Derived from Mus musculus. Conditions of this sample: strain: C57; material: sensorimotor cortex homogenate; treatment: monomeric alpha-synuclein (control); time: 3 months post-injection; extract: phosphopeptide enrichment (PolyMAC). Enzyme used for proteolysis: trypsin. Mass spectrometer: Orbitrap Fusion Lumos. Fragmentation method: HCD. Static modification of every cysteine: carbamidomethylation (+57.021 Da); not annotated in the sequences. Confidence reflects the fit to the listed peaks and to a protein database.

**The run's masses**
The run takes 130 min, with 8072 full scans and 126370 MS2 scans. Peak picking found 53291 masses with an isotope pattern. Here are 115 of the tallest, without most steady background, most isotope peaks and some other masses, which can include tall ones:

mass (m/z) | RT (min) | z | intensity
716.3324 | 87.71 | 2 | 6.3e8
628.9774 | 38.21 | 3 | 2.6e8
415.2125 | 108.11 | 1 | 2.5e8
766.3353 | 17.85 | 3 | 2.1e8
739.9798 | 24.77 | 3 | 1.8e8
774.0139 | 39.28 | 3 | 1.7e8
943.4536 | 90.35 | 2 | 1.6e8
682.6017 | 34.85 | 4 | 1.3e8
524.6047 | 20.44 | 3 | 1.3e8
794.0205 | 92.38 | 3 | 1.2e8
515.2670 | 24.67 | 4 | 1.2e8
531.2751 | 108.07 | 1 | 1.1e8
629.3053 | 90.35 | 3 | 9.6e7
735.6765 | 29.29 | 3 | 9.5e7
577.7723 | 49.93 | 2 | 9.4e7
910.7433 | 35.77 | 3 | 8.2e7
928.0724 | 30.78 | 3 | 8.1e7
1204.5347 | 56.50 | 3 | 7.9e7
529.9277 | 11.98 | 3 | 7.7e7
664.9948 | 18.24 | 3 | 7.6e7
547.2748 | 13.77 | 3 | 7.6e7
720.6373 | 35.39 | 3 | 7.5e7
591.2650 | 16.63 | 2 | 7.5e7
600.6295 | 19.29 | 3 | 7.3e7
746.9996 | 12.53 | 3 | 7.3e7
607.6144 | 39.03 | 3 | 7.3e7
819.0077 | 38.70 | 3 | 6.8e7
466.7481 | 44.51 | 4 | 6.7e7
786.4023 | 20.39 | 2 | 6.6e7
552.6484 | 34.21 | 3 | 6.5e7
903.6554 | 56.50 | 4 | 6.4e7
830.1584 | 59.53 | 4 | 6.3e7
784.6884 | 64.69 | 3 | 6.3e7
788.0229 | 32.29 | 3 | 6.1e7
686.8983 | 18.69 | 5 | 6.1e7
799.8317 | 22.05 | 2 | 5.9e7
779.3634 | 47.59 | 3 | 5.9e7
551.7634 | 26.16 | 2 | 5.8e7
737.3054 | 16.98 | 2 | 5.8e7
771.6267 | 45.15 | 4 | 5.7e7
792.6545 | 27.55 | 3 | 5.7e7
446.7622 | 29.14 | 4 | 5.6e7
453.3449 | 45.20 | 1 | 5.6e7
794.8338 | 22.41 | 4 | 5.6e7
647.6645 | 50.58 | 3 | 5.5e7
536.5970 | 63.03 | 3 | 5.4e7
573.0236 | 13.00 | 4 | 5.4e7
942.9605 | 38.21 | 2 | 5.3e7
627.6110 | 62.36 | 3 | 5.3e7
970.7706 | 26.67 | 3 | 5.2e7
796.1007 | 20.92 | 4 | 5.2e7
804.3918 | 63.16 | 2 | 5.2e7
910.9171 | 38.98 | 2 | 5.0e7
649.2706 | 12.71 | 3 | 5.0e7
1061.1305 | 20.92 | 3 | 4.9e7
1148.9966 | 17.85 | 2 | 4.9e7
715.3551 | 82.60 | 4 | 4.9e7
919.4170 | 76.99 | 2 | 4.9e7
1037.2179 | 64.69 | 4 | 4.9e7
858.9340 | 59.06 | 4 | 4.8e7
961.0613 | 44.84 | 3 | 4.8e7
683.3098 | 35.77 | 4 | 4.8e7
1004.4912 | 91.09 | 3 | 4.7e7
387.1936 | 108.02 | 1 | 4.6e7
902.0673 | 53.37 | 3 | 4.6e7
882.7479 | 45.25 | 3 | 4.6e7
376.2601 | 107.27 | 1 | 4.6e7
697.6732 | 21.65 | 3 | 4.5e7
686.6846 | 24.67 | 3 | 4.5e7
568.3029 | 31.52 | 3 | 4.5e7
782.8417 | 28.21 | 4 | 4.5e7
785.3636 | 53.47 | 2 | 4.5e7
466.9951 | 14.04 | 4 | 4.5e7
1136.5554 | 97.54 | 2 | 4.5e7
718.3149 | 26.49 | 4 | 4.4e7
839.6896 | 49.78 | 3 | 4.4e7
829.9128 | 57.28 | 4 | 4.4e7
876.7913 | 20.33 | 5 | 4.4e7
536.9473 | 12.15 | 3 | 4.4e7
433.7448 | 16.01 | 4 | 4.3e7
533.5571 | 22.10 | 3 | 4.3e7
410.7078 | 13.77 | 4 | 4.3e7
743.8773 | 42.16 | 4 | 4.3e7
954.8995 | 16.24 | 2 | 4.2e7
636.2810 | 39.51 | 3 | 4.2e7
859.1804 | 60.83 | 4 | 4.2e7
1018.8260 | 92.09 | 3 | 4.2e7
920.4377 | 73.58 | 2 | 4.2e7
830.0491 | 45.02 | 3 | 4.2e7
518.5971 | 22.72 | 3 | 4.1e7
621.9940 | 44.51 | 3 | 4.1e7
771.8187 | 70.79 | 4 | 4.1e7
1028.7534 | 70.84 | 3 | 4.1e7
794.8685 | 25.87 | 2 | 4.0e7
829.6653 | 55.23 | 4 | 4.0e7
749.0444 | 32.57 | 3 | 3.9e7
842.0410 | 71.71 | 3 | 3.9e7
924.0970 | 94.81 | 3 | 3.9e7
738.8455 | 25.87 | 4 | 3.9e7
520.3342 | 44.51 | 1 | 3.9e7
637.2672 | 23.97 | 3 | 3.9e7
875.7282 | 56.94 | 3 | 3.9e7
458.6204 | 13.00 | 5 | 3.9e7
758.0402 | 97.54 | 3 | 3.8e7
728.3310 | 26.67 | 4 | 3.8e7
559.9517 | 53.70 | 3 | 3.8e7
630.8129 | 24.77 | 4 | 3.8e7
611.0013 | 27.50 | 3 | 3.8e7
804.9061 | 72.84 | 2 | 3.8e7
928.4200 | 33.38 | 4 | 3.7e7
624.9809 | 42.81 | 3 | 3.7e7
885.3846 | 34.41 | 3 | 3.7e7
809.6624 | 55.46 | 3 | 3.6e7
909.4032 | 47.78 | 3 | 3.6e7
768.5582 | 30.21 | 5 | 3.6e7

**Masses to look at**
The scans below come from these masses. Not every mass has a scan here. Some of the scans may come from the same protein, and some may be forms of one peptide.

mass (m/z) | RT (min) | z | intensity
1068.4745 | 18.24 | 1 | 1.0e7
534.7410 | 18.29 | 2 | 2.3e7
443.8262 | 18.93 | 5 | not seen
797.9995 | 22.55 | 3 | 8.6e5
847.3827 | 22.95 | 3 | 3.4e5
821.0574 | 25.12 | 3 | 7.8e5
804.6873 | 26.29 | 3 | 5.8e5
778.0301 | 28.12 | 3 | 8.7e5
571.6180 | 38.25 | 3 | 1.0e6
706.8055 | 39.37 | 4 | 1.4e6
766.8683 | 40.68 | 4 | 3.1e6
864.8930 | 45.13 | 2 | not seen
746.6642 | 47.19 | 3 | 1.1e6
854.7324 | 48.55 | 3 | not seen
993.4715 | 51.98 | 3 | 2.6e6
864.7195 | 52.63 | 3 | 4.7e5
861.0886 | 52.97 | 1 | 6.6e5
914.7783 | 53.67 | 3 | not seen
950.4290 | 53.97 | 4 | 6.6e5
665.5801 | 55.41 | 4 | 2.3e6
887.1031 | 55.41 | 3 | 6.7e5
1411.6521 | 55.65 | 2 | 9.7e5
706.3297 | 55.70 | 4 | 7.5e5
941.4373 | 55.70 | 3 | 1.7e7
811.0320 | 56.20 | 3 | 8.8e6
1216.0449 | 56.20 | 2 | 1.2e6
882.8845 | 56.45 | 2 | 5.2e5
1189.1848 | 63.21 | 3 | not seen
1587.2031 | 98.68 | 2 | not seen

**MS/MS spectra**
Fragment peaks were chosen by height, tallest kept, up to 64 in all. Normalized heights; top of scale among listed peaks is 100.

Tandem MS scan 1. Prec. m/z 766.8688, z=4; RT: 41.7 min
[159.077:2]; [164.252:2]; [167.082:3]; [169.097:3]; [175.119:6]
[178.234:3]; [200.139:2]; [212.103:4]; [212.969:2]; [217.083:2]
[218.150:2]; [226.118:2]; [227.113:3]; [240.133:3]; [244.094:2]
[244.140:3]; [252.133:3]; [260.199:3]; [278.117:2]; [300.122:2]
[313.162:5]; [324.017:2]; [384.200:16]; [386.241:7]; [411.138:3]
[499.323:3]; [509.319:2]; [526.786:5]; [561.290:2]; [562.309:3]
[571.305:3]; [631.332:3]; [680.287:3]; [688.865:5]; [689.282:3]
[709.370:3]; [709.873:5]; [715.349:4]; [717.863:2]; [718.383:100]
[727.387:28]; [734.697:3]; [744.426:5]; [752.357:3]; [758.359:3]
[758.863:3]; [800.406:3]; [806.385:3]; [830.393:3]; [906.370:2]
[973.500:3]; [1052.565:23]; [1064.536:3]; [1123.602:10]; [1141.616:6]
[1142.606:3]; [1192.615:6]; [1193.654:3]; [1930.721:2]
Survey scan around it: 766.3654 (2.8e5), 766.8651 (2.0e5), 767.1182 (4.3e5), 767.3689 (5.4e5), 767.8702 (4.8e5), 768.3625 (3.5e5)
Putative IDs:
1. SAT(ph)PATDGRATPATEESTVPATQSSALPAAK	0.35
2. SATPATDGRAT(ph)PATEESTVPATQSSALPAAK	0.25
3. SATPATDGRATPATEES(ph)TVPATQSSALPAAK	0.05
4. SATPAT(ph)DGRATPATEESTVPATQSSALPAAK	0.05
Source protein: CaM kinase-like vesicle-associated protein (Camkv, Q3UHL1), if the peptide is right
Fragment assignments (first sequence):
| m/z | ion |
|---|---|
| 218.150 | y2 |
| 386.241 | y4 |
| 499.323 | y5 |
| 744.426 | y8 |
| 1141.616 | y12 |
| 571.305 | y12 2+ |
| 1064.536 | y22 2+ |
| 1142.606 | y23 2+ |
| 159.077 | b2 |
| 200.139 | y2-H2O |
| 727.387 | y8-NH3 |
| 1123.602 | y12-H2O |
| 562.309 | y12-H2O 2+ |
| 240.133 | int(PAA) |

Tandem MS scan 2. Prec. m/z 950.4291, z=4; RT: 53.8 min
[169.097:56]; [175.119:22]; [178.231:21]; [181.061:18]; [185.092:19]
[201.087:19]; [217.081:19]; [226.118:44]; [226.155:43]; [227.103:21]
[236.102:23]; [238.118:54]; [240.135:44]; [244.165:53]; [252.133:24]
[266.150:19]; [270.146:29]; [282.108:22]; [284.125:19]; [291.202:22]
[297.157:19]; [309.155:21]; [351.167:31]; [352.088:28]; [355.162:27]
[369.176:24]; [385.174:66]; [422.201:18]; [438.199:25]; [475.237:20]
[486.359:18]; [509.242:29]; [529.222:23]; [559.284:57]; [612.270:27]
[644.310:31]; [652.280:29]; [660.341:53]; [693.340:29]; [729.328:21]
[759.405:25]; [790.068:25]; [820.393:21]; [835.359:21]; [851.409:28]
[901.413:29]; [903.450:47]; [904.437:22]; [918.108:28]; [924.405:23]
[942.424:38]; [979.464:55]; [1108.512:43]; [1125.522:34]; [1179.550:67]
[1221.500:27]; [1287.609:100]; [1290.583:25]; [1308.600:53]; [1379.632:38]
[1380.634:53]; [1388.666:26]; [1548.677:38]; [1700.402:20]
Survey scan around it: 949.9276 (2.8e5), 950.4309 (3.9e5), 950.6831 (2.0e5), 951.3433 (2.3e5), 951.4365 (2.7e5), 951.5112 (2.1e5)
Putative IDs:
1. SAT(ph)PATDGSATPATDGSVTPATDGSITPATDGSVTPATDR isolated at M+1	0.20
2. SATPATDGSAT(ph)PATDGSVTPATDGSITPATDGSVTPATDR isolated at M+1	0.15
3. S(ph)ATPATDGSATPATDGSVTPATDGSITPATDGSVTPATDR isolated at M+1	0.10
4. SATPATDGS(ph)ATPATDGSVTPATDGSITPATDGSVTPATDR isolated at M+1	0.05
Source protein: CaM kinase-like vesicle-associated protein (Camkv, Q3UHL1), if the peptide is right
Fragment assignments (first sequence):
| m/z | ion |
|---|---|
| 175.119 | y1 |
| 559.284 | y5 |
| 660.341 | y6 |
| 759.405 | y7 |
| 903.450 | y9 |
| 1287.609 | y13 |
| 644.310 | y13 2+ |
| 1388.666 | y14 |
| 1379.632 | y29 2+ |
| 942.424 | b11-H3PO4 |
| 252.133 | int(PAT-H2O) |
| 270.146 | int(PAT) |
| 385.174 | int(PATD) |
| 529.222 | int(PATDGS) |

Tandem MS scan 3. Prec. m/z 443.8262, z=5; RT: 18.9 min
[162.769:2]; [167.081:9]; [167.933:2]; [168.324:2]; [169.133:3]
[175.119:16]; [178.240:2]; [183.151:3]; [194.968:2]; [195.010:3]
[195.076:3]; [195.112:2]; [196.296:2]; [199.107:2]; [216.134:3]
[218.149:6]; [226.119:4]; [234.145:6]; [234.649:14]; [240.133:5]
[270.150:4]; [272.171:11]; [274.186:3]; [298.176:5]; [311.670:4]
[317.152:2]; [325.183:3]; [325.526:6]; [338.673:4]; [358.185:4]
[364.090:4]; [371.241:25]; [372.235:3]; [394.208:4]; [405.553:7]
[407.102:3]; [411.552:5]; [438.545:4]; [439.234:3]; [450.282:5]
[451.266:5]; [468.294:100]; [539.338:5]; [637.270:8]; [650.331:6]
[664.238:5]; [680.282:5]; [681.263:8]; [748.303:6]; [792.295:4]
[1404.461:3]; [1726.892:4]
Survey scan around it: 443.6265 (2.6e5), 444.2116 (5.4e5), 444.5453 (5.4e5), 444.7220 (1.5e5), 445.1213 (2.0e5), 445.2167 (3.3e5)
Putative IDs:
1. LLS(ph)LHLRS(ph)NS(ph)LRTIPVR	0.15
2. LLS(ph)LHLRS(ph)NSLRT(ph)IPVR	0.10
3. LLS(ph)LHLRSNS(ph)LRT(ph)IPVR	0.10
4. LLSLHLRS(ph)NS(ph)LRT(ph)IPVR	0.05
Source protein: Leucine-rich repeat transmembrane neuronal protein 3 (Lrrtm3, Q8BZ81), if the peptide is right
Fragment assignments (first sequence):
| m/z | ion |
|---|---|
| 175.119 | y1 |
| 274.186 | y2 |
| 371.241 | y3 |
| 681.263 | b10 2+ |

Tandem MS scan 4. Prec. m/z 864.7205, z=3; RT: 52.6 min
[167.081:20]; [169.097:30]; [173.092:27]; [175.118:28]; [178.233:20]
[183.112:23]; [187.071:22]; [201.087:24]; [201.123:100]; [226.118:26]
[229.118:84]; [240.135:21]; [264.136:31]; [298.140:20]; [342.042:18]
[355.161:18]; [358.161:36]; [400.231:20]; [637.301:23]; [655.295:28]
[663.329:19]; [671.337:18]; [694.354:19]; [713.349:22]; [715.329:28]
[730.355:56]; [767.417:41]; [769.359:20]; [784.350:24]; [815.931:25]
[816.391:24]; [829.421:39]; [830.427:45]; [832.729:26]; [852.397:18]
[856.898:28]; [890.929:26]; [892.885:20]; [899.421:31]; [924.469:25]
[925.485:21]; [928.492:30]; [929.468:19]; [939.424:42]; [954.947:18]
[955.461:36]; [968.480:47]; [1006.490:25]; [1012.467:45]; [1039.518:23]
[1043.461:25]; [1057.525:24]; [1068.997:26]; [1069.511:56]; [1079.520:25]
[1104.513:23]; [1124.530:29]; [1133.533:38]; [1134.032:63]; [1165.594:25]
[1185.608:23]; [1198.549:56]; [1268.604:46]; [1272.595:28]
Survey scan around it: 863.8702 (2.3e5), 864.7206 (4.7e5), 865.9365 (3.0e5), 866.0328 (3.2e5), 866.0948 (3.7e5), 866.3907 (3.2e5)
Putative IDs:
1. VEELDESRHMT(ph)QEVVTQYYR	0.60
2. VEELDES(ph)RHMTQEVVTQYYR	0.35
Source protein: Serine/threonine-protein kinase NLK (Nlk, O54949)
Fragment assignments (first sequence):
| m/z | ion |
|---|---|
| 175.118 | y1 |
| 730.355 | y5 |
| 829.421 | y6 |
| 928.492 | y7 |
| 1057.525 | y8 |
| 1185.608 | y9 |
| 939.424 | y14 2+ |
| 229.118 | b2 |
| 358.161 | b3 |
| 1039.518 | y8-H2O |
| 954.947 | y15-H3PO4 2+ |
| 1012.467 | y16-H3PO4 2+ |
| 1068.997 | y17-H3PO4 2+ |
| 1133.533 | y18-H3PO4 2+ |
| 655.295 | b11-H3PO4 2+ |
| 201.123 | a2 |
| 1134.032 | y18-H3PO4 2+ iso1 |

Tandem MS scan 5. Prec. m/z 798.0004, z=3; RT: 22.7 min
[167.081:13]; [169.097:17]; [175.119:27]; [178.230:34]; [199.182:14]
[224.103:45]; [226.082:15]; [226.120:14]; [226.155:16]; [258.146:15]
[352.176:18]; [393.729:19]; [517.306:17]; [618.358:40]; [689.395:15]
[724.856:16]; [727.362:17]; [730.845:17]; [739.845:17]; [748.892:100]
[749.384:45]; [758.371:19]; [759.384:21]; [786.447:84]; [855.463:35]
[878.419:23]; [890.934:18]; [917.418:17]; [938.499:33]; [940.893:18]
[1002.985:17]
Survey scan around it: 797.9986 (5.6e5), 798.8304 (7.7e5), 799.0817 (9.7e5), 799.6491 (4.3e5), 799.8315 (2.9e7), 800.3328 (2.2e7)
Putative IDs:
1. SSS(ph)PGAGGGHSTSTSTS(ph)PATTLQR	0.30
2. S(ph)SSPGAGGGHSTSTSTS(ph)PATTLQR	0.10
3. SS(ph)SPGAGGGHSTSTSTS(ph)PATTLQR	0.10
4. SSSPGAGGGHSTS(ph)TSTS(ph)PATTLQR	0.05
Source protein: IQ motif and SEC7 domain-containing protein 2 (Iqsec2, Q5DU25), if the peptide is right
Fragment assignments (first sequence):
| m/z | ion |
|---|---|
| 175.119 | y1 |
| 517.306 | y4 |
| 618.358 | y5 |
| 689.395 | y6 |
| 786.447 | y7 |
| 393.729 | y7 2+ |
| 855.463 | y8-H3PO4 |
| 226.120 | int(PGA) |

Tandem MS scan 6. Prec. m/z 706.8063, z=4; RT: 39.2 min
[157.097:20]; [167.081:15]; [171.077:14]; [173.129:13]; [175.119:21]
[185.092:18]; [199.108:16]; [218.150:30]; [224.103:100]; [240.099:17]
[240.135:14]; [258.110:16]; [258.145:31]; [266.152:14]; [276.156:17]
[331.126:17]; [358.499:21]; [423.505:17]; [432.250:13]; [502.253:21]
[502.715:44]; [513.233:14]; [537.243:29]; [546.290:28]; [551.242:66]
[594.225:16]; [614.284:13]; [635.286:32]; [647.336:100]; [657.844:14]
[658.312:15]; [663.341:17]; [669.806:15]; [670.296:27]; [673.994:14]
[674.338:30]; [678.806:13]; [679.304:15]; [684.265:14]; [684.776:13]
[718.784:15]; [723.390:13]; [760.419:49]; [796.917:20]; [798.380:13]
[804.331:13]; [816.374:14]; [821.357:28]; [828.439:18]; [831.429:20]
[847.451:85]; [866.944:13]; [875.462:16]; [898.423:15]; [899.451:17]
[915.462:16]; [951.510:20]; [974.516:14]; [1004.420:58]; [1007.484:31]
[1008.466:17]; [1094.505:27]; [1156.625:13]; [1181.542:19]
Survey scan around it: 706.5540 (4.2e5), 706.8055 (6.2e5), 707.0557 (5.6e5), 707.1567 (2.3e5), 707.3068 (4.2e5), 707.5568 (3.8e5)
Putative IDs:
1. GMHMHQVGGS(ph)PPASSTSSCSLTNDVAK isolated at M+1	0.99
Source protein: Regulatory-associated protein of mTOR (Rptor, Q8K4Q0)
Fragment assignments:
| m/z | ion |
|---|---|
| 218.150 | y2 |
| 432.250 | y4 |
| 546.290 | y5 |
| 647.336 | y6 |
| 760.419 | y7 |
| 847.451 | y8 |
| 1007.484 | y9 |
| 1094.505 | y10 |
| 1181.542 | y11 |
| 594.225 | b5 |
| 821.357 | b7 |
| 684.265 | b13 2+ |
| 804.331 | b7-NH3 |
| 1004.420 | b10-H3PO4 |
| 502.715 | b10-H3PO4 2+ |
| 551.242 | b11-H3PO4 2+ |
| 635.286 | b13-H3PO4 2+ |
| 678.806 | b14-H3PO4 2+ |
| 718.784 | b14-H2O 2+ |
| 157.097 | int(VG) |
| 266.152 | int(PPA) |
| 331.126 | int(TND) |
| 679.304 | b14-H3PO4 2+ iso1 |

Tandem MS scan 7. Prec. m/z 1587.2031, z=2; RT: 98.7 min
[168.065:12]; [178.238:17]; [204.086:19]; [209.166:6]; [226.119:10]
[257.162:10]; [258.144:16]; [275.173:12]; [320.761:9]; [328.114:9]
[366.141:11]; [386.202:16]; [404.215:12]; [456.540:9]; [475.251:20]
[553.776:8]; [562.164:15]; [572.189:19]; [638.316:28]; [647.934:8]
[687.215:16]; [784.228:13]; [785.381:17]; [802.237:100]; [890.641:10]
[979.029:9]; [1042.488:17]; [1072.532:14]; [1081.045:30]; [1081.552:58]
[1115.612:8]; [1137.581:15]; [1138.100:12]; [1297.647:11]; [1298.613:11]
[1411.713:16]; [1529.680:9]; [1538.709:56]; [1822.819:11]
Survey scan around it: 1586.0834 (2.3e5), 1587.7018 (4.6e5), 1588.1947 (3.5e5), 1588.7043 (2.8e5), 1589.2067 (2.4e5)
Putative IDs:
1. (ac)-SES(ph)EDDDIPQLSSHTLAALQEFYAEQK	0.60
2. (ac)-S(ph)ESEDDDIPQLSSHTLAALQEFYAEQK	0.30
Source protein: EEF1A lysine methyltransferase 1 (Eef1akmt1, Q9CY45)
Fragment assignments (first sequence):
| m/z | ion |
|---|---|
| 275.173 | y2 |
| 404.215 | y3 |
| 475.251 | y4 |
| 638.316 | y5 |
| 785.381 | y6 |
| 1042.488 | y8 |
| 1297.647 | y11 |
| 1081.045 | y19 2+ |
| 1137.581 | y20 2+ |
| 257.162 | y2-H2O |
| 258.144 | y2-NH3 |
| 386.202 | y3-H2O |
| 1072.532 | y19-NH3 2+ |
| 328.114 | b3-H3PO4 |
| 572.189 | b5-H3PO4 |
| 687.215 | b6-H3PO4 |
| 802.237 | b7-H3PO4 |
| 226.119 | int(PQ) |
| 1081.552 | y19 2+ iso1 |

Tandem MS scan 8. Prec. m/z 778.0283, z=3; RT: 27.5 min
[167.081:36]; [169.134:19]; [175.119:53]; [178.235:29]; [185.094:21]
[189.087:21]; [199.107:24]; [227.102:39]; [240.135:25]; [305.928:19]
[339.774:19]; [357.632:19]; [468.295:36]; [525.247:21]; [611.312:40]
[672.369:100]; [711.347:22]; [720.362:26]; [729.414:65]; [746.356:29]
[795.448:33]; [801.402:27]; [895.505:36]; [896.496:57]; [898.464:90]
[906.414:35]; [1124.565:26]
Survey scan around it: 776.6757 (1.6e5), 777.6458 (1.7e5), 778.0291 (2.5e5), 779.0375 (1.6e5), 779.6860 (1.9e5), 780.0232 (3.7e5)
Putative IDs:
1. TSNSVEKT(ph)PSPPEPEPAGTAQK	0.35
2. TSNSVEKTPS(ph)PPEPEPAGTAQK	0.30
3. TSNS(ph)VEKTPSPPEPEPAGTAQK	0.15
Source protein: Breast carcinoma-amplified sequence 1 homolog (Bcas1, Q80YN3)
Fragment assignments (first sequence):
| m/z | ion |
|---|---|
| 672.369 | y7 |
| 801.402 | y8 |
| 898.464 | y9 |
| 1124.565 | y11 |
| 611.312 | y12 2+ |
| 189.087 | b2 |
| 746.356 | b7 |

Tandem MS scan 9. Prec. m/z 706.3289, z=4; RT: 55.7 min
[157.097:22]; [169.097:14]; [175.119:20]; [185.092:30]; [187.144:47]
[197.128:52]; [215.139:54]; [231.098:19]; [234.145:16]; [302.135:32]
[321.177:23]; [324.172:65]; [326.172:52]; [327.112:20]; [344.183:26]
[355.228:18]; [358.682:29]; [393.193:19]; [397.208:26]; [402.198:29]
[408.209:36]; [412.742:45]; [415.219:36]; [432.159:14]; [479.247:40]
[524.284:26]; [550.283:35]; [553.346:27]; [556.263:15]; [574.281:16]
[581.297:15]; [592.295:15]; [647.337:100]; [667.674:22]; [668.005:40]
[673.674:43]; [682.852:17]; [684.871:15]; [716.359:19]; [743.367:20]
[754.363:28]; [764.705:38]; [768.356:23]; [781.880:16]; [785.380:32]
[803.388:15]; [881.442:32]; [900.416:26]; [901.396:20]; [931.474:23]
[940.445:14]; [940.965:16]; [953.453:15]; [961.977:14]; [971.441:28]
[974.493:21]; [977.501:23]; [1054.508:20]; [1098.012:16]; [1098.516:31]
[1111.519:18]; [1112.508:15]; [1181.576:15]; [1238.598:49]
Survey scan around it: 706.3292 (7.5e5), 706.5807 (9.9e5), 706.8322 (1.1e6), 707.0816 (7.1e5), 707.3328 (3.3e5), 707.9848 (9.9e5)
Putative IDs:
1. LTEAPSCSVSISHVGPIADSS(ph)PAASSSK	0.85
Source protein: PHD finger protein 24 (Phf24, Q80TL4)
Fragment assignments:
| m/z | ion |
|---|---|
| 234.145 | y2 |
| 321.177 | y3 |
| 408.209 | y4 |
| 479.247 | y5 |
| 550.283 | y6 |
| 647.337 | y7 |
| 324.172 | y7 2+ |
| 1112.508 | y22 2+ |
| 215.139 | b2 |
| 344.183 | b3 |
| 415.219 | b4 |
| 716.359 | y8-H3PO4 |
| 358.682 | y8-H3PO4 2+ |
| 803.388 | y9-H3PO4 |
| 402.198 | y9-H3PO4 2+ |
| 197.128 | b2-H2O |
| 326.172 | b3-H2O |
| 397.208 | b4-H2O |
| 581.297 | b6-H2O |
| 754.363 | b15-H2O 2+ |
| 187.144 | a2 |
| 157.097 | int(VG) |
| 169.097 | int(AP) |
| 185.092 | int(PS) |
| 231.098 | int(TE) |
| 302.135 | int(TEA) |
| 432.159 | int(PSCS) |

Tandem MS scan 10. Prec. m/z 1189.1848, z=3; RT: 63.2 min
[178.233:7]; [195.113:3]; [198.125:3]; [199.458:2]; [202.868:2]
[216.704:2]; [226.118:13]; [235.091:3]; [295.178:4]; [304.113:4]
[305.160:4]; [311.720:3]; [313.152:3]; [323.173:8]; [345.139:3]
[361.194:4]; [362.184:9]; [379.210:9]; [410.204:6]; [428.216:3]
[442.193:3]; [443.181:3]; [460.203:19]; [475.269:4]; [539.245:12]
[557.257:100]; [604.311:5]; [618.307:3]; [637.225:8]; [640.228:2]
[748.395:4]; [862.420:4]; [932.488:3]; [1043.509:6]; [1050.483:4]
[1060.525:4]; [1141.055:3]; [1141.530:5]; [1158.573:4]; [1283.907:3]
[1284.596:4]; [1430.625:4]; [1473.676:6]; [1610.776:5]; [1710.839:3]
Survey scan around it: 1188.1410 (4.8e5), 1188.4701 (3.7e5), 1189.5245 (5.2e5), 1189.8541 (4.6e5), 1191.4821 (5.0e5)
Putative IDs:
1. QLHIEGAS(ph)LELSDDDTESKTSDVNDTQPPQSE	0.20
2. QLHIEGASLELSDDDTESKTS(ph)DVNDTQPPQSE	0.10
3. QLHIEGASLELS(ph)DDDTESKTSDVNDTQPPQSE	0.10
4. QLHIEGASLELSDDDTES(ph)KTSDVNDTQPPQSE	0.10
Source protein: Myosin-10 (Myh10, Q5SV64), if the peptide is right
Fragment assignments (first sequence):
| m/z | ion |
|---|---|
| 235.091 | y2 |
| 460.203 | y4 |
| 557.257 | y5 |
| 379.210 | b3 |
| 1473.676 | b13 |
| 345.139 | y3-H2O |
| 442.193 | y4-H2O |
| 443.181 | y4-NH3 |
| 539.245 | y5-H2O |
| 361.194 | b3-H2O |
| 362.184 | b3-NH3 |
| 475.269 | b4-NH3 |
| 604.311 | b5-NH3 |
| 1060.525 | b10-H3PO4 |
| 195.113 | int(PP) |
| 198.125 | int(QP-CO) |
| 226.118 | int(QP) |
| 304.113 | int(TSD) |
| 313.152 | int(PQS) |
| 323.173 | int(QPP) |
| 410.204 | int(PPQS) |

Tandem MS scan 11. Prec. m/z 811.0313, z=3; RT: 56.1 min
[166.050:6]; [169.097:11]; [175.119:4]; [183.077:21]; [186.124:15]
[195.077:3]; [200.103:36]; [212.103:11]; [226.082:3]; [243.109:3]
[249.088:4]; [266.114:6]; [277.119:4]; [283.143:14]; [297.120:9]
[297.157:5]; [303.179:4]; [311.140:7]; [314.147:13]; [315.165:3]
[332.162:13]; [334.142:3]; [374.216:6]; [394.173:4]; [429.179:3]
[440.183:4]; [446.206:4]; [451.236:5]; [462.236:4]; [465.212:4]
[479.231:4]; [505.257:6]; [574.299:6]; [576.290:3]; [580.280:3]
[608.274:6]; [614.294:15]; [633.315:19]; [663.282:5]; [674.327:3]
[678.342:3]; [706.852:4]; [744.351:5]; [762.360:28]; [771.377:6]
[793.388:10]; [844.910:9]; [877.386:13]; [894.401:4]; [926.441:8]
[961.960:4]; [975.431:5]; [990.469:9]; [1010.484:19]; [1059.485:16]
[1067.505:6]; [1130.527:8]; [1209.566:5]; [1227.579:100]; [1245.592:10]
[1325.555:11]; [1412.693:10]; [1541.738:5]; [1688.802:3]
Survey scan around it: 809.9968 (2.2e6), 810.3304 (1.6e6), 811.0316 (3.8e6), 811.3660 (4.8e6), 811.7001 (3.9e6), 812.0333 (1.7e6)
Putative IDs:
1. AQNPAYFEGKPAS(ph)LDEGAMAGAR	0.99
Source protein: IQ motif and SEC7 domain-containing protein 2 (Iqsec2, Q5DU25)
Fragment assignments:
| m/z | ion |
|---|---|
| 175.119 | y1 |
| 303.179 | y3 |
| 374.216 | y4 |
| 505.257 | y5 |
| 576.290 | y6 |
| 633.315 | y7 |
| 762.360 | y8 |
| 877.386 | y9 |
| 990.469 | y10 |
| 1325.555 | y13 |
| 663.282 | y13 2+ |
| 975.431 | y18 2+ |
| 200.103 | b2 |
| 314.147 | b3 |
| 744.351 | y8-H2O |
| 1130.527 | y12-H3PO4 |
| 1227.579 | y13-H3PO4 |
| 614.294 | y13-H3PO4 2+ |
| 678.342 | y14-H3PO4 2+ |
| 1412.693 | y15-H3PO4 |
| 706.852 | y15-H3PO4 2+ |
| 1541.738 | y16-H3PO4 |
| 771.377 | y16-H3PO4 2+ |
| 1688.802 | y17-H3PO4 |
| 844.910 | y17-H3PO4 2+ |
| 926.441 | y18-H3PO4 2+ |
| 961.960 | y19-H3PO4 2+ |
| 1010.484 | y20-H3PO4 2+ |
| 1067.505 | y21-H3PO4 2+ |
| 183.077 | b2-NH3 |
| 297.120 | b3-NH3 |
| 394.173 | b4-NH3 |
| 465.212 | b5-NH3 |
| 169.097 | int(PA) |
| 186.124 | int(GK) |
| 212.103 | int(NP) |
| 243.109 | int(QN) |
| 277.119 | int(FE) |
| 283.143 | int(NPA) |
| 297.157 | int(EGK-H2O) |
| 311.140 | int(YF) |
| 315.165 | int(EGK) |
| 332.162 | int(PAY) |
| 334.142 | int(FEG) |
| 440.183 | int(YFE) |
| 446.206 | int(NPAY) |
| 462.236 | int(FEGK) |
| 479.231 | int(PAYF) |
| 608.274 | int(PAYFE) |

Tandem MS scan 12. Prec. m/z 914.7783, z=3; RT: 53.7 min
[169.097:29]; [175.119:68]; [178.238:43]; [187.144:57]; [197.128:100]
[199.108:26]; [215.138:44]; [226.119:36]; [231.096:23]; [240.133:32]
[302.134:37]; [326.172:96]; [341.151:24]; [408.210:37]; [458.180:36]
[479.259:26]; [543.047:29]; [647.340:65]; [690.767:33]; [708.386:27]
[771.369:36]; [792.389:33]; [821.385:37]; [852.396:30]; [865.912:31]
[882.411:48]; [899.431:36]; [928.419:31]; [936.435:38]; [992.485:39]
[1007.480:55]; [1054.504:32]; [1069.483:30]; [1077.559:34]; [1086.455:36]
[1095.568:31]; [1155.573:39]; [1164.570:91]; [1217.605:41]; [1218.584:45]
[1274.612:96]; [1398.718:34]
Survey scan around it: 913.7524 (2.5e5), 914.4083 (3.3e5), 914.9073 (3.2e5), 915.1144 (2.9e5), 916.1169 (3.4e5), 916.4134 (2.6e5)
Against scan 9, this peptide measures about 79.97 Da lighter. The peaks in common include that scan's b2, y4 and y7.
Putative IDs:
1. LTEAPSCSVSISHVGPIADSSPAASSSK	0.90
Source protein: PHD finger protein 24 (Phf24, Q80TL4)
Fragment assignments:
| m/z | ion |
|---|---|
| 408.210 | y4 |
| 647.340 | y7 |
| 821.385 | y9 |
| 936.435 | y10 |
| 1007.480 | y11 |
| 1217.605 | y13 |
| 1274.612 | y14 |
| 992.485 | y21 2+ |
| 1164.570 | y24 2+ |
| 215.138 | b2 |
| 1155.573 | y24-H2O 2+ |
| 197.128 | b2-H2O |
| 326.172 | b3-H2O |
| 187.144 | a2 |
| 169.097 | int(AP) |
| 231.096 | int(TE) |
| 240.133 | int(PAA) |
| 302.134 | int(TEA) |

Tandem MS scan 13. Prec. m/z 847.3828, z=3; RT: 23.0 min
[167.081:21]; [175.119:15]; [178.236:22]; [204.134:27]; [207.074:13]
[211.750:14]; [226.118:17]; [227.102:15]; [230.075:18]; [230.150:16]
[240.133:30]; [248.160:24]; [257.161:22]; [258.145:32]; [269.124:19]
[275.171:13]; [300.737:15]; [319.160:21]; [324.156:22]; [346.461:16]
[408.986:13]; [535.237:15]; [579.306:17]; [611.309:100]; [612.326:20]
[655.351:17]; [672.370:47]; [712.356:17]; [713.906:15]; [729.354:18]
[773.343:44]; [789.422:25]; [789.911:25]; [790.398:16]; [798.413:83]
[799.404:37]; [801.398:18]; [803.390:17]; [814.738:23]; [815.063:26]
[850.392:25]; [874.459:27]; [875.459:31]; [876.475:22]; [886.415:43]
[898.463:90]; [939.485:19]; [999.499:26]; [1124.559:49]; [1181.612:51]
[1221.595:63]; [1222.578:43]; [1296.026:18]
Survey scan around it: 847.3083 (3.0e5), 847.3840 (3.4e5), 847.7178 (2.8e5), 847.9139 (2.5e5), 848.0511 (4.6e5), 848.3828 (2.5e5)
Putative IDs:
1. KTSNSVEKT(ph)PS(ph)PPEPEPAGTAQK	0.70
Source protein: a variant or close relative of Breast carcinoma-amplified sequence 1 homolog (Bcas1, Q80YN3), if the peptide is right
Fragment assignments:
| m/z | ion |
|---|---|
| 275.171 | y2 |
| 672.370 | y7 |
| 898.463 | y9 |
| 1124.559 | y11 |
| 611.309 | y12 2+ |
| 230.150 | b2 |
| 874.459 | b8 |
| 257.161 | y2-H2O |
| 258.145 | y2-NH3 |
| 226.118 | int(PAG) |
| 324.156 | int(PPE) |

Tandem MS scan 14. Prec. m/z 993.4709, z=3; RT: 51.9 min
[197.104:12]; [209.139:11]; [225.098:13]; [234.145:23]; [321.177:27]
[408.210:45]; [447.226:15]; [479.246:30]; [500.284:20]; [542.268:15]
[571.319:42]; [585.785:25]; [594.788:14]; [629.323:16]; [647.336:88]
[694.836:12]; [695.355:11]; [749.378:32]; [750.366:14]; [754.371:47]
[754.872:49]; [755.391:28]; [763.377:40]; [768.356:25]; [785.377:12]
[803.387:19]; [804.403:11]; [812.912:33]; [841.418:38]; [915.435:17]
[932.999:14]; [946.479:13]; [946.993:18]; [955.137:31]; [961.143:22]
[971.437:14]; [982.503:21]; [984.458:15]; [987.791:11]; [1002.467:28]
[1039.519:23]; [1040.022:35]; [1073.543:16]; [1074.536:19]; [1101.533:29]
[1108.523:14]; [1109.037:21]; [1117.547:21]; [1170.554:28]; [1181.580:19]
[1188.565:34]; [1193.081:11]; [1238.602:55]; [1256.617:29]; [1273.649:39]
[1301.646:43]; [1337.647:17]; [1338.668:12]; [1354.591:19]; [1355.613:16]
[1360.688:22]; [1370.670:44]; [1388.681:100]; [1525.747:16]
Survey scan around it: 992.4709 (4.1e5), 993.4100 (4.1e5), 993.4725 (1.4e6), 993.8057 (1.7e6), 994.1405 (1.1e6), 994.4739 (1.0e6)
Compared with scan 9, the neutral mass is about 156.10 Da heavier. The peaks in common include that scan's y2, y3, y4, y5 and y7. Moved by the same mass: that scan's b3 to 500.284 (b4 here), b4 to 571.319 (b5 here).
Putative IDs:
1. RLTEAPSCSVSISHVGPIADSS(ph)PAASSSK	0.75
2. RLTEAPSCSVSISHVGPIADS(ph)SPAASSSK	0.25
Source protein: PHD finger protein 24 (Phf24, Q80TL4)
Fragment assignments (first sequence):
| m/z | ion |
|---|---|
| 234.145 | y2 |
| 321.177 | y3 |
| 408.210 | y4 |
| 479.246 | y5 |
| 647.336 | y7 |
| 1354.591 | y14 |
| 500.284 | b4 |
| 571.319 | b5 |
| 915.435 | b8 |
| 1002.467 | b9 |
| 1101.533 | b10 |
| 1188.565 | b11 |
| 594.788 | b11 2+ |
| 1301.646 | b12 |
| 1388.681 | b13 |
| 694.836 | b13 2+ |
| 1525.747 | b14 |
| 763.377 | b14 2+ |
| 812.912 | b15 2+ |
| 841.418 | b16 2+ |
| 946.479 | b18 2+ |
| 1039.519 | b20 2+ |
| 629.323 | y7-H2O |
| 803.387 | y9-H3PO4 |
| 1256.617 | y14-H3PO4 |
| 984.458 | b9-H2O |
| 542.268 | b10-H2O 2+ |
| 1170.554 | b11-H2O |
| 585.785 | b11-H2O 2+ |
| 1370.670 | b13-H2O |
| 754.371 | b14-H2O 2+ |
| 754.872 | b14-NH3 2+ |
| 804.403 | b15-NH3 2+ |
| 1074.536 | b21-NH3 2+ |
| 1117.547 | b22-H3PO4 2+ |
| 1073.543 | a10 |
| 1273.649 | a12 |
| 1360.688 | a13 |
| 987.791 | precursor-NH3 3+ |
| 197.104 | int(SH-CO) |
| 225.098 | int(SH) |
| 1040.022 | b20 2+ iso1 |

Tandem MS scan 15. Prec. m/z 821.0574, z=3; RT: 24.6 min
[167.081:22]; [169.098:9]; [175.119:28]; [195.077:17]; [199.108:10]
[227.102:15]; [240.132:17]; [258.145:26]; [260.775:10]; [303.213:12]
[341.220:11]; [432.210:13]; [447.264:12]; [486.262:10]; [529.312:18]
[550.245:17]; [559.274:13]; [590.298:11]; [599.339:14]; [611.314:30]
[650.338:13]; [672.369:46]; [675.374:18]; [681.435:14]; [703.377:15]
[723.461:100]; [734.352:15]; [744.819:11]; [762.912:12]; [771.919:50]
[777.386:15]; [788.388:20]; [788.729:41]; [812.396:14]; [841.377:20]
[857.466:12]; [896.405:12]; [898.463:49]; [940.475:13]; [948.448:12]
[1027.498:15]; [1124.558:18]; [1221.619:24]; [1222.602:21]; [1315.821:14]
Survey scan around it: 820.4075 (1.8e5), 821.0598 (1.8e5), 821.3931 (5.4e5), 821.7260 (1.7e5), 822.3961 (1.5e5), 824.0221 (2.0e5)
Putative IDs:
1. KTSNSVEKTPS(ph)PPEPEPAGTAQK isolated at M+1	0.25
2. KTSNSVEKT(ph)PSPPEPEPAGTAQK isolated at M+1	0.25
3. KT(ph)SN(deam)SVEKTPSPPEPEPAGTAQK	0.20
4. KTSNS(ph)VEKTPSPPEPEPAGTAQK isolated at M+1	0.05
Source protein: a variant or close relative of Breast carcinoma-amplified sequence 1 homolog (Bcas1, Q80YN3), if the peptide is right
Fragment assignments (first sequence):
| m/z | ion |
|---|---|
| 447.264 | y4 |
| 672.369 | y7 |
| 898.463 | y9 |
| 1027.498 | y10 |
| 1124.558 | y11 |
| 1221.619 | y12 |
| 611.314 | y12 2+ |
| 258.145 | y2-NH3 |
| 486.262 | y5-H2O |

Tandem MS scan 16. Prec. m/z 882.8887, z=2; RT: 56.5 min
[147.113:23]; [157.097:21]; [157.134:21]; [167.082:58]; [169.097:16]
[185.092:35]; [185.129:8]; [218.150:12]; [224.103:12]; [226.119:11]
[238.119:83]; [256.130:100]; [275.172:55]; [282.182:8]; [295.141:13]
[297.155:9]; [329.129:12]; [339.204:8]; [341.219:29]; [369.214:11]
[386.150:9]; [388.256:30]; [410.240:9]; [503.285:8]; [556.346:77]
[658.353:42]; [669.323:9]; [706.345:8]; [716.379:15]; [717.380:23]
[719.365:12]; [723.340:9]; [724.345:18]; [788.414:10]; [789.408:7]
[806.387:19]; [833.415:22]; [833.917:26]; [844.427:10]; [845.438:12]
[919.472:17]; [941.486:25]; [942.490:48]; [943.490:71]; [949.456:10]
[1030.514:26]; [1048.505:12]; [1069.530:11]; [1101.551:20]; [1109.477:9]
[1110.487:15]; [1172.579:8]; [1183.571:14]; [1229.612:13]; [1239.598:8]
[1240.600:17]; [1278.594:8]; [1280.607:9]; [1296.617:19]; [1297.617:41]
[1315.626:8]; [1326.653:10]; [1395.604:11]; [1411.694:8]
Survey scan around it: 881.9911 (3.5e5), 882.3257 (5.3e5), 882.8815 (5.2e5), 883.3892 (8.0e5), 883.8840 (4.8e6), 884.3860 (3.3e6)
Putative IDs:
1. ALSDS(ph)YELSTDLQDK	0.65
2. ALS(ph)DSYELSTDLQDK	0.15
3. ALSDSY(ph)ELSTDLQDK	0.10
Source protein: IQ motif and SEC7 domain-containing protein 2 (Iqsec2, Q5DU25)
Fragment assignments (first sequence):
| m/z | ion |
|---|---|
| 147.113 | y1 |
| 503.285 | y4 |
| 719.365 | y6 |
| 806.387 | y7 |
| 919.472 | y8 |
| 1048.505 | y9 |
| 185.129 | b2 |
| 1030.514 | y9-H2O |
| 1280.607 | y11-H3PO4 |
| 1395.604 | y12-H3PO4 |
| 157.134 | a2 |

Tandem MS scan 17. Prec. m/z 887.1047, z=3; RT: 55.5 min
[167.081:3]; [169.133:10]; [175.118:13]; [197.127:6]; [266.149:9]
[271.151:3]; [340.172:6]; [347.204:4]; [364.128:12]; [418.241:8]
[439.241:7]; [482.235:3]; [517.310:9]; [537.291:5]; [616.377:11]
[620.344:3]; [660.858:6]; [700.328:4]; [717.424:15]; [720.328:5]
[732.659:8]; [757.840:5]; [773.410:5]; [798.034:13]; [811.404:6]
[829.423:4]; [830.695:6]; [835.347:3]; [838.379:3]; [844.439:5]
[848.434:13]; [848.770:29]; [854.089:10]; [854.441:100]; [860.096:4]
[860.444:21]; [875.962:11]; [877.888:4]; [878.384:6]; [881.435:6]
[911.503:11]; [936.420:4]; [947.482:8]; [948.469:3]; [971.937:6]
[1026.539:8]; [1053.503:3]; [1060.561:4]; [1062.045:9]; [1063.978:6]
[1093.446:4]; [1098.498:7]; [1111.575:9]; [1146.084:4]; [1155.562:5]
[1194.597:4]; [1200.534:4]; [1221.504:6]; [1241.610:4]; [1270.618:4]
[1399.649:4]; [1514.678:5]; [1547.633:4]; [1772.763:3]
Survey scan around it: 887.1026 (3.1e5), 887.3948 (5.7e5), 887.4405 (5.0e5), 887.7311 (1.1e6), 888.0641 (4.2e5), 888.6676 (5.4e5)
Putative IDs:
1. RNS(ph)VGSLDSTIEGSVISSPRPHQR	0.90
Source protein: IQ motif and SEC7 domain-containing protein 2 (Iqsec2, Q5DU25)
Fragment assignments:
| m/z | ion |
|---|---|
| 175.118 | y1 |
| 537.291 | y4 |
| 347.204 | y5 2+ |
| 439.241 | y7 2+ |
| 660.858 | y12 2+ |
| 875.962 | y16 2+ |
| 1062.045 | y20 2+ |
| 1111.575 | y21 2+ |
| 271.151 | b2 |
| 773.410 | y6-NH3 |
| 860.444 | y7-NH3 |
| 947.482 | y8-NH3 |
| 1060.561 | y9-NH3 |
| 1146.084 | y22-H3PO4 2+ |
| 340.172 | b3-H3PO4 |
| 811.404 | b8-H3PO4 |
| 1241.610 | b12-H3PO4 |
| 1053.503 | b20-NH3 2+ |
| 854.441 | precursor-H3PO4 3+ |
| 881.435 | precursor-NH3 3+ |

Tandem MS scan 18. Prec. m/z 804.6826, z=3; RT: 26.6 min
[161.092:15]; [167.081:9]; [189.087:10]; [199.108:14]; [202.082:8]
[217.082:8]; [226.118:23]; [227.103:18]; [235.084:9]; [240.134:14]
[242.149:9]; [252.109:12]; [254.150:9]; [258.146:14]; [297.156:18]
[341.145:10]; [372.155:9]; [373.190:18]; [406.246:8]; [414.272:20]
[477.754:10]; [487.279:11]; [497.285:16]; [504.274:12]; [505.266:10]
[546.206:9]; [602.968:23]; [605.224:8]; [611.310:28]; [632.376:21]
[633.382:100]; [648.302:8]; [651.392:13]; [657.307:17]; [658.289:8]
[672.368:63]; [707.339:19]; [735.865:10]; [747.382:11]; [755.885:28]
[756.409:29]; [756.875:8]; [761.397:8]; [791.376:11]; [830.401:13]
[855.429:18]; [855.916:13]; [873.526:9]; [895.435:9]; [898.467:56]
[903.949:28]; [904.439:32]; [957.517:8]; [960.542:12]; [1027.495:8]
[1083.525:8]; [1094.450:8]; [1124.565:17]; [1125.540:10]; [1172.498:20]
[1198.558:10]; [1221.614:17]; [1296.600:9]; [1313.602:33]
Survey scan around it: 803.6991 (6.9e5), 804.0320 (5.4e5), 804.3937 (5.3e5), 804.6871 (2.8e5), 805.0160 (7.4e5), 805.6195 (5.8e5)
Putative IDs:
1. TSNSVEKT(ph)PS(ph)PPEPEPAGTAQK	0.45
2. TSNS(ph)VEKT(ph)PSPPEPEPAGTAQK	0.25
3. TSNS(ph)VEKTPS(ph)PPEPEPAGTAQK	0.20
Source protein: Breast carcinoma-amplified sequence 1 homolog (Bcas1, Q80YN3)
Fragment assignments (first sequence):
| m/z | ion |
|---|---|
| 504.274 | y5 |
| 672.368 | y7 |
| 898.467 | y9 |
| 1027.495 | y10 |
| 1124.565 | y11 |
| 1221.614 | y12 |
| 611.310 | y12 2+ |
| 189.087 | b2 |
| 258.146 | y2-NH3 |
| 372.155 | b4-H2O |
| 161.092 | a2 |
| 226.118 | int(PAG) |

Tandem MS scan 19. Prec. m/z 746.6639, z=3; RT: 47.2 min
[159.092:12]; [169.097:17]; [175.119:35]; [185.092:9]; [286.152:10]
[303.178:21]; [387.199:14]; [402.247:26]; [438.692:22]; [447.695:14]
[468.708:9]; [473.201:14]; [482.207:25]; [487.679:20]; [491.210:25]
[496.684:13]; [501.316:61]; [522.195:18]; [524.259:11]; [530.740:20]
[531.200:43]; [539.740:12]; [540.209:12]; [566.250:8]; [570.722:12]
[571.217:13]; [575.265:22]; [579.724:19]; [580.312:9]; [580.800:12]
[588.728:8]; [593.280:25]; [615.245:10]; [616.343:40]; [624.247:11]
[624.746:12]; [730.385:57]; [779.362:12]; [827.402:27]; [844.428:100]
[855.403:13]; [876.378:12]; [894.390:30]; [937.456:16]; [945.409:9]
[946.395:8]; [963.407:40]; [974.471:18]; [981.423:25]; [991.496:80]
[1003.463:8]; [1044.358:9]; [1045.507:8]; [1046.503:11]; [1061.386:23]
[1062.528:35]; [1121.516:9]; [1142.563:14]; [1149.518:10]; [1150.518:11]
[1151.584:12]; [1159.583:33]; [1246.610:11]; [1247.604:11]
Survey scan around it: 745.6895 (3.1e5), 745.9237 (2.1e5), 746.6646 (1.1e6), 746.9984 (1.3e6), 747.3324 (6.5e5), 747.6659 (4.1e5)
Putative IDs:
1. ETRHS(ph)WDSPAFNNDVVQR	0.98
Source protein: IQ motif and SEC7 domain-containing protein 2 (Iqsec2, Q5DU25)
Fragment assignments:
| m/z | ion |
|---|---|
| 175.119 | y1 |
| 303.178 | y2 |
| 402.247 | y3 |
| 501.316 | y4 |
| 616.343 | y5 |
| 730.385 | y6 |
| 844.428 | y7 |
| 991.496 | y8 |
| 1062.528 | y9 |
| 1159.583 | y10 |
| 1246.610 | y11 |
| 387.199 | b3 |
| 524.259 | b4 |
| 496.684 | b7 2+ |
| 588.728 | b9 2+ |
| 624.247 | b10 2+ |
| 286.152 | y2-NH3 |
| 827.402 | y7-NH3 |
| 974.471 | y8-NH3 |
| 1045.507 | y9-NH3 |
| 1142.563 | y10-NH3 |
| 593.280 | b5-H3PO4 |
| 779.362 | b6-H3PO4 |
| 894.390 | b7-H3PO4 |
| 447.695 | b7-H3PO4 2+ |
| 487.679 | b7-H2O 2+ |
| 981.423 | b8-H3PO4 |
| 1061.386 | b8-H2O |
| 491.210 | b8-H3PO4 2+ |
| 531.200 | b8-H2O 2+ |
| 539.740 | b9-H3PO4 2+ |
| 579.724 | b9-H2O 2+ |
| 1149.518 | b10-H3PO4 |
| 615.245 | b10-H2O 2+ |
| 169.097 | int(PA) |
| 185.092 | int(SP) |
| 159.092 | Imm-W |
| 624.746 | b10 2+ iso1 |
| 1150.518 | b10-H3PO4 iso1 |
| 1247.604 | y11 iso1 |

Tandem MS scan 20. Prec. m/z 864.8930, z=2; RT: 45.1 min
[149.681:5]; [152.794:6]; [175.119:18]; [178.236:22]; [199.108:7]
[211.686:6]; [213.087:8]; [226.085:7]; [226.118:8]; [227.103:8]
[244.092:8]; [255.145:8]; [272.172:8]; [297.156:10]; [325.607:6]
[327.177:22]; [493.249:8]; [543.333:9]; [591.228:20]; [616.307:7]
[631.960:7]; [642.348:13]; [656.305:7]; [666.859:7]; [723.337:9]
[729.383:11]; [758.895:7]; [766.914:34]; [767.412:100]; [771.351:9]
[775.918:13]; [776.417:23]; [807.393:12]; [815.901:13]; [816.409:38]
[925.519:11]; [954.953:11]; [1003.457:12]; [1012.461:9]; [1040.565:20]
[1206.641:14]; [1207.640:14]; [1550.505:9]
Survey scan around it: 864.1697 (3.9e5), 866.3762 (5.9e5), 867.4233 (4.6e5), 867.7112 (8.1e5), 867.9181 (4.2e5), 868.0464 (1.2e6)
Putative IDs:
1. TRS(ph)PS(ph)PTLGESLAPR	0.80
2. T(ph)RSPS(ph)PTLGESLAPR	0.10
Source protein: Pleckstrin homology-like domain family B member 1 (Phldb1, Q6PDH0)
Fragment assignments (first sequence):
| m/z | ion |
|---|---|
| 175.119 | y1 |
| 272.172 | y2 |
| 543.333 | y5 |
| 729.383 | y7 |
| 1040.565 | y10 |
| 255.145 | y2-NH3 |
| 925.519 | y9-H2O |
| 1206.641 | y12-H3PO4 |
| 327.177 | b3-H3PO4 |
| 591.228 | b5-H3PO4 |
| 815.901 | precursor-H3PO4 2+ |
| 1207.640 | y12-H3PO4 iso1 |

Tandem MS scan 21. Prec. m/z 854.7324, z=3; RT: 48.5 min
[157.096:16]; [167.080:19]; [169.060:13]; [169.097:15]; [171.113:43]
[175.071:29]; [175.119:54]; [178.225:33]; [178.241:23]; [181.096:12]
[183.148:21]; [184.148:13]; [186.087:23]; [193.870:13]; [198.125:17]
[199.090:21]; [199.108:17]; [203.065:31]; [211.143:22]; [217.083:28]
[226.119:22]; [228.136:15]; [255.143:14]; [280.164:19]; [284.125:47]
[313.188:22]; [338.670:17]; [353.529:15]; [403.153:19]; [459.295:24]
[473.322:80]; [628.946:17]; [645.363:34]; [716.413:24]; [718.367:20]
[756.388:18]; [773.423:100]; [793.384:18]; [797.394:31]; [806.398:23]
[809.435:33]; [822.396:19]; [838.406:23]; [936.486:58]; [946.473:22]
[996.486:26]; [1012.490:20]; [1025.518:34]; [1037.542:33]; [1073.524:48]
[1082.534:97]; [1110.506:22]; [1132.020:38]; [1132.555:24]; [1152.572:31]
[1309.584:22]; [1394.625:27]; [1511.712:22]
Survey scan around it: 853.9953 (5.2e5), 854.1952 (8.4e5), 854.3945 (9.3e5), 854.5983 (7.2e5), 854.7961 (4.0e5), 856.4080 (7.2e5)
Putative IDs:
1. DSVNGTLARSS(ph)LEDTYGAGDGLKR	0.25
2. DSVNGT(ph)LARSSLEDTYGAGDGLKR	0.25
3. DSVNGTLARS(ph)SLEDTYGAGDGLKR	0.25
4. DS(ph)VNGTLARSSLEDTYGAGDGLKR	0.10
Source protein: IQ motif and SEC7 domain-containing protein 2 (Iqsec2, Q5DU25)
Fragment assignments (first sequence):
| m/z | ion |
|---|---|
| 175.119 | y1 |
| 473.322 | y4 |
| 645.363 | y6 |
| 716.413 | y7 |
| 773.423 | y8 |
| 936.486 | y9 |
| 1037.542 | y10 |
| 1152.572 | y11 |
| 203.065 | b2 |
| 756.388 | y8-NH3 |
| 284.125 | b3-H2O |
| 175.071 | a2 |
| 186.087 | int(GAG) |

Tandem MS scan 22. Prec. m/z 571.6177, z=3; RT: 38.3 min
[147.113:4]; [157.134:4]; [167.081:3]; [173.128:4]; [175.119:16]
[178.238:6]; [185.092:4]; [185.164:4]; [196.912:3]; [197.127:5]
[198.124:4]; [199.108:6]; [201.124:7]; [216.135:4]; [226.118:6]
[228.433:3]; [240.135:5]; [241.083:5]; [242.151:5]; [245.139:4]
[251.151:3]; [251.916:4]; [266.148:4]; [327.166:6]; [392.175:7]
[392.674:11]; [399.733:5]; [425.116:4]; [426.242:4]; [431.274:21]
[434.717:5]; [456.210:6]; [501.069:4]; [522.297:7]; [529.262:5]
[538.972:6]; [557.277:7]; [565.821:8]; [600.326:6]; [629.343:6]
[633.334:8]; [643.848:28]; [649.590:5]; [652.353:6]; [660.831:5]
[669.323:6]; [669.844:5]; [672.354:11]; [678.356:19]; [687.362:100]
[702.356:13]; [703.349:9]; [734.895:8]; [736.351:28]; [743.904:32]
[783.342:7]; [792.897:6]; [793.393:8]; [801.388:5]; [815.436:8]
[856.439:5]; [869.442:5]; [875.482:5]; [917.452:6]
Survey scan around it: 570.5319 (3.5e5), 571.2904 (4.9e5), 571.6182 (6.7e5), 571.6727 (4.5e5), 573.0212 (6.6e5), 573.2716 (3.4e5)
Putative IDs:
1. GALSSS(ph)LRDLSDAGKR	0.90
2. GALSS(ph)SLRDLSDAGKR	0.10
Source protein: IQ motif and SEC7 domain-containing protein 2 (Iqsec2, Q5DU25)
Fragment assignments (first sequence):
| m/z | ion |
|---|---|
| 175.119 | y1 |
| 431.274 | y4 |
| 633.334 | y6 |
| 565.821 | y10 2+ |
| 736.351 | y13 2+ |
| 792.897 | y14 2+ |
| 242.151 | b3 |
| 600.326 | y11-H3PO4 2+ |
| 643.848 | y12-H3PO4 2+ |
| 687.362 | y13-H3PO4 2+ |
| 743.904 | y14-H3PO4 2+ |
| 173.128 | int(LS-CO) |
| 201.124 | int(LS) |
| 793.393 | y14 2+ iso1 |

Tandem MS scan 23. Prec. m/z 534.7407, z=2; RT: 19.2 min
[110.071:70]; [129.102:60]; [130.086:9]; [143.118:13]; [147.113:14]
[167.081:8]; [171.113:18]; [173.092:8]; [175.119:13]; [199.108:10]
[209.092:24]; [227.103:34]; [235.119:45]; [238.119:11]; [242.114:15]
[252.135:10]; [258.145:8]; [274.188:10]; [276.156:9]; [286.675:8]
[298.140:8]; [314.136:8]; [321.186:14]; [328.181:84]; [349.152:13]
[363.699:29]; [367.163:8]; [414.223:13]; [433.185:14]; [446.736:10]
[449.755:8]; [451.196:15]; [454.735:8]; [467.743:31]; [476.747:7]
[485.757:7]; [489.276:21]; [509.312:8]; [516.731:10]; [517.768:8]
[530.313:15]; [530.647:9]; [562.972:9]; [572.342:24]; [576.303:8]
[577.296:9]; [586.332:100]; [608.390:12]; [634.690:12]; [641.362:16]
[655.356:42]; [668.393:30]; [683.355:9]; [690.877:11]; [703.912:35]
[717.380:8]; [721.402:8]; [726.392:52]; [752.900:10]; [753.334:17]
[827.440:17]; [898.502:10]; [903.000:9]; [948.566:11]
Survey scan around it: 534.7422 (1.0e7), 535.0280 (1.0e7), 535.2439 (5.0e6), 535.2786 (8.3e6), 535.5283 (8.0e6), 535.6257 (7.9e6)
Putative IDs:
1. (ac)-TTAS(ph)PSQVR	0.99
Source protein: Ferritin heavy chain (Fth1, P09528)
Fragment assignments:
| m/z | ion |
|---|---|
| 175.119 | y1 |
| 274.188 | y2 |
| 489.276 | y4 |
| 586.332 | y5 |
| 753.334 | y6 |
| 655.356 | y6-H3PO4 |
| 328.181 | y6-H3PO4 2+ |
| 726.392 | y7-H3PO4 |
| 363.699 | y7-H3PO4 2+ |
| 827.440 | y8-H3PO4 |
| 414.223 | y8-H3PO4 2+ |
| 227.103 | b2-H2O |
| 298.140 | b3-H2O |
| 485.757 | precursor-H3PO4 2+ |

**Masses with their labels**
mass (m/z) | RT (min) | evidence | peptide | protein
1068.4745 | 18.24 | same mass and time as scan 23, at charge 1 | (ac)-TTAS(ph)PSQVR | Fth1
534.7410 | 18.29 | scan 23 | (ac)-TTAS(ph)PSQVR | Fth1
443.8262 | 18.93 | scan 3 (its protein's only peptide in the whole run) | LLS(ph)LHLRS(ph)NS(ph)LRTIPVR (only a guess) | Lrrtm3, if the peptide is right (rests on one peptide)
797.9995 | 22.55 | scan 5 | SSS(ph)PGAGGGHSTSTSTS(ph)PATTLQR (only a guess) | Iqsec2, if the peptide is right
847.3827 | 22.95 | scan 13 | KTSNSVEKT(ph)PS(ph)PPEPEPAGTAQK (uncertain) | a variant or close relative of Bcas1, if the peptide is right
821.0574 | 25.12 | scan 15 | KTSNSVEKTPS(ph)PPEPEPAGTAQK isolated at M+1 (only a guess) | a variant or close relative of Bcas1, if the peptide is right
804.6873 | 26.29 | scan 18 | TSNSVEKT(ph)PS(ph)PPEPEPAGTAQK (site uncertain) | Bcas1
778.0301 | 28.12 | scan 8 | TSNSVEKT(ph)PSPPEPEPAGTAQK (site uncertain) | Bcas1
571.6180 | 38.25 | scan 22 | GALSSS(ph)LRDLSDAGKR (site uncertain) | Iqsec2
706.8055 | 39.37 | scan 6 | GMHMHQVGGS(ph)PPASSTSSCSLTNDVAK isolated at M+1 | Rptor
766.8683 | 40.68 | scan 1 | SAT(ph)PATDGRATPATEESTVPATQSSALPAAK (only a guess) | Camkv, if the peptide is right
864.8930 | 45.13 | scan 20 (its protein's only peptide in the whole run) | TRS(ph)PS(ph)PTLGESLAPR (site uncertain) | Phldb1 (rests on one peptide)
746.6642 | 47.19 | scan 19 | ETRHS(ph)WDSPAFNNDVVQR | Iqsec2
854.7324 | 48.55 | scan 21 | DSVNGTLARSS(ph)LEDTYGAGDGLKR (site uncertain) | Iqsec2
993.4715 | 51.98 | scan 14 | RLTEAPSCSVSISHVGPIADSS(ph)PAASSSK (site uncertain) | Phf24
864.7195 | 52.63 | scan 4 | VEELDESRHMT(ph)QEVVTQYYR (site uncertain) | Nlk
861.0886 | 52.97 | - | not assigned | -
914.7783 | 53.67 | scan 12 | LTEAPSCSVSISHVGPIADSSPAASSSK | Phf24
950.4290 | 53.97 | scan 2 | SAT(ph)PATDGSATPATDGSVTPATDGSITPATDGSVTPATDR isolated at M+1 (only a guess) | Camkv, if the peptide is right
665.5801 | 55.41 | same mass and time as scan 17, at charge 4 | RNS(ph)VGSLDSTIEGSVISSPRPHQR | Iqsec2
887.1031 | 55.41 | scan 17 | RNS(ph)VGSLDSTIEGSVISSPRPHQR | Iqsec2
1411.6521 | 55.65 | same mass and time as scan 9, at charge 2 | LTEAPSCSVSISHVGPIADSS(ph)PAASSSK | Phf24
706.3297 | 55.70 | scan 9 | LTEAPSCSVSISHVGPIADSS(ph)PAASSSK | Phf24
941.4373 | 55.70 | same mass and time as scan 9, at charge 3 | LTEAPSCSVSISHVGPIADSS(ph)PAASSSK | Phf24
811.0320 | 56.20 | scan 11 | AQNPAYFEGKPAS(ph)LDEGAMAGAR | Iqsec2
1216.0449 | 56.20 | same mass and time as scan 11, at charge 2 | AQNPAYFEGKPAS(ph)LDEGAMAGAR | Iqsec2
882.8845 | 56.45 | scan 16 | ALSDS(ph)YELSTDLQDK (site uncertain) | Iqsec2
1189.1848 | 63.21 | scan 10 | QLHIEGAS(ph)LELSDDDTESKTSDVNDTQPPQSE (only a guess) | Myh10, if the peptide is right
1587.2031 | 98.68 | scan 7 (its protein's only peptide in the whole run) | (ac)-SES(ph)EDDDIPQLSSHTLAALQEFYAEQK (site uncertain) | Eef1akmt1 (rests on one peptide)

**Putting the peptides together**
- Scans 9, 12 and 14: 2 peptides of PHD finger protein 24 (Phf24, Q80TL4). These scans cover residues 327-355 of its 400 residues.
- Scans 11, 16, 17, 19, 21 and 22: 6 peptides of IQ motif and SEC7 domain-containing protein 2 (Iqsec2, Q5DU25). These scans cover residues 308-322, 390-412, 727-744, 1104-1143 and 1146-1169 of its 1478 residues. Scan 5 may belong here too.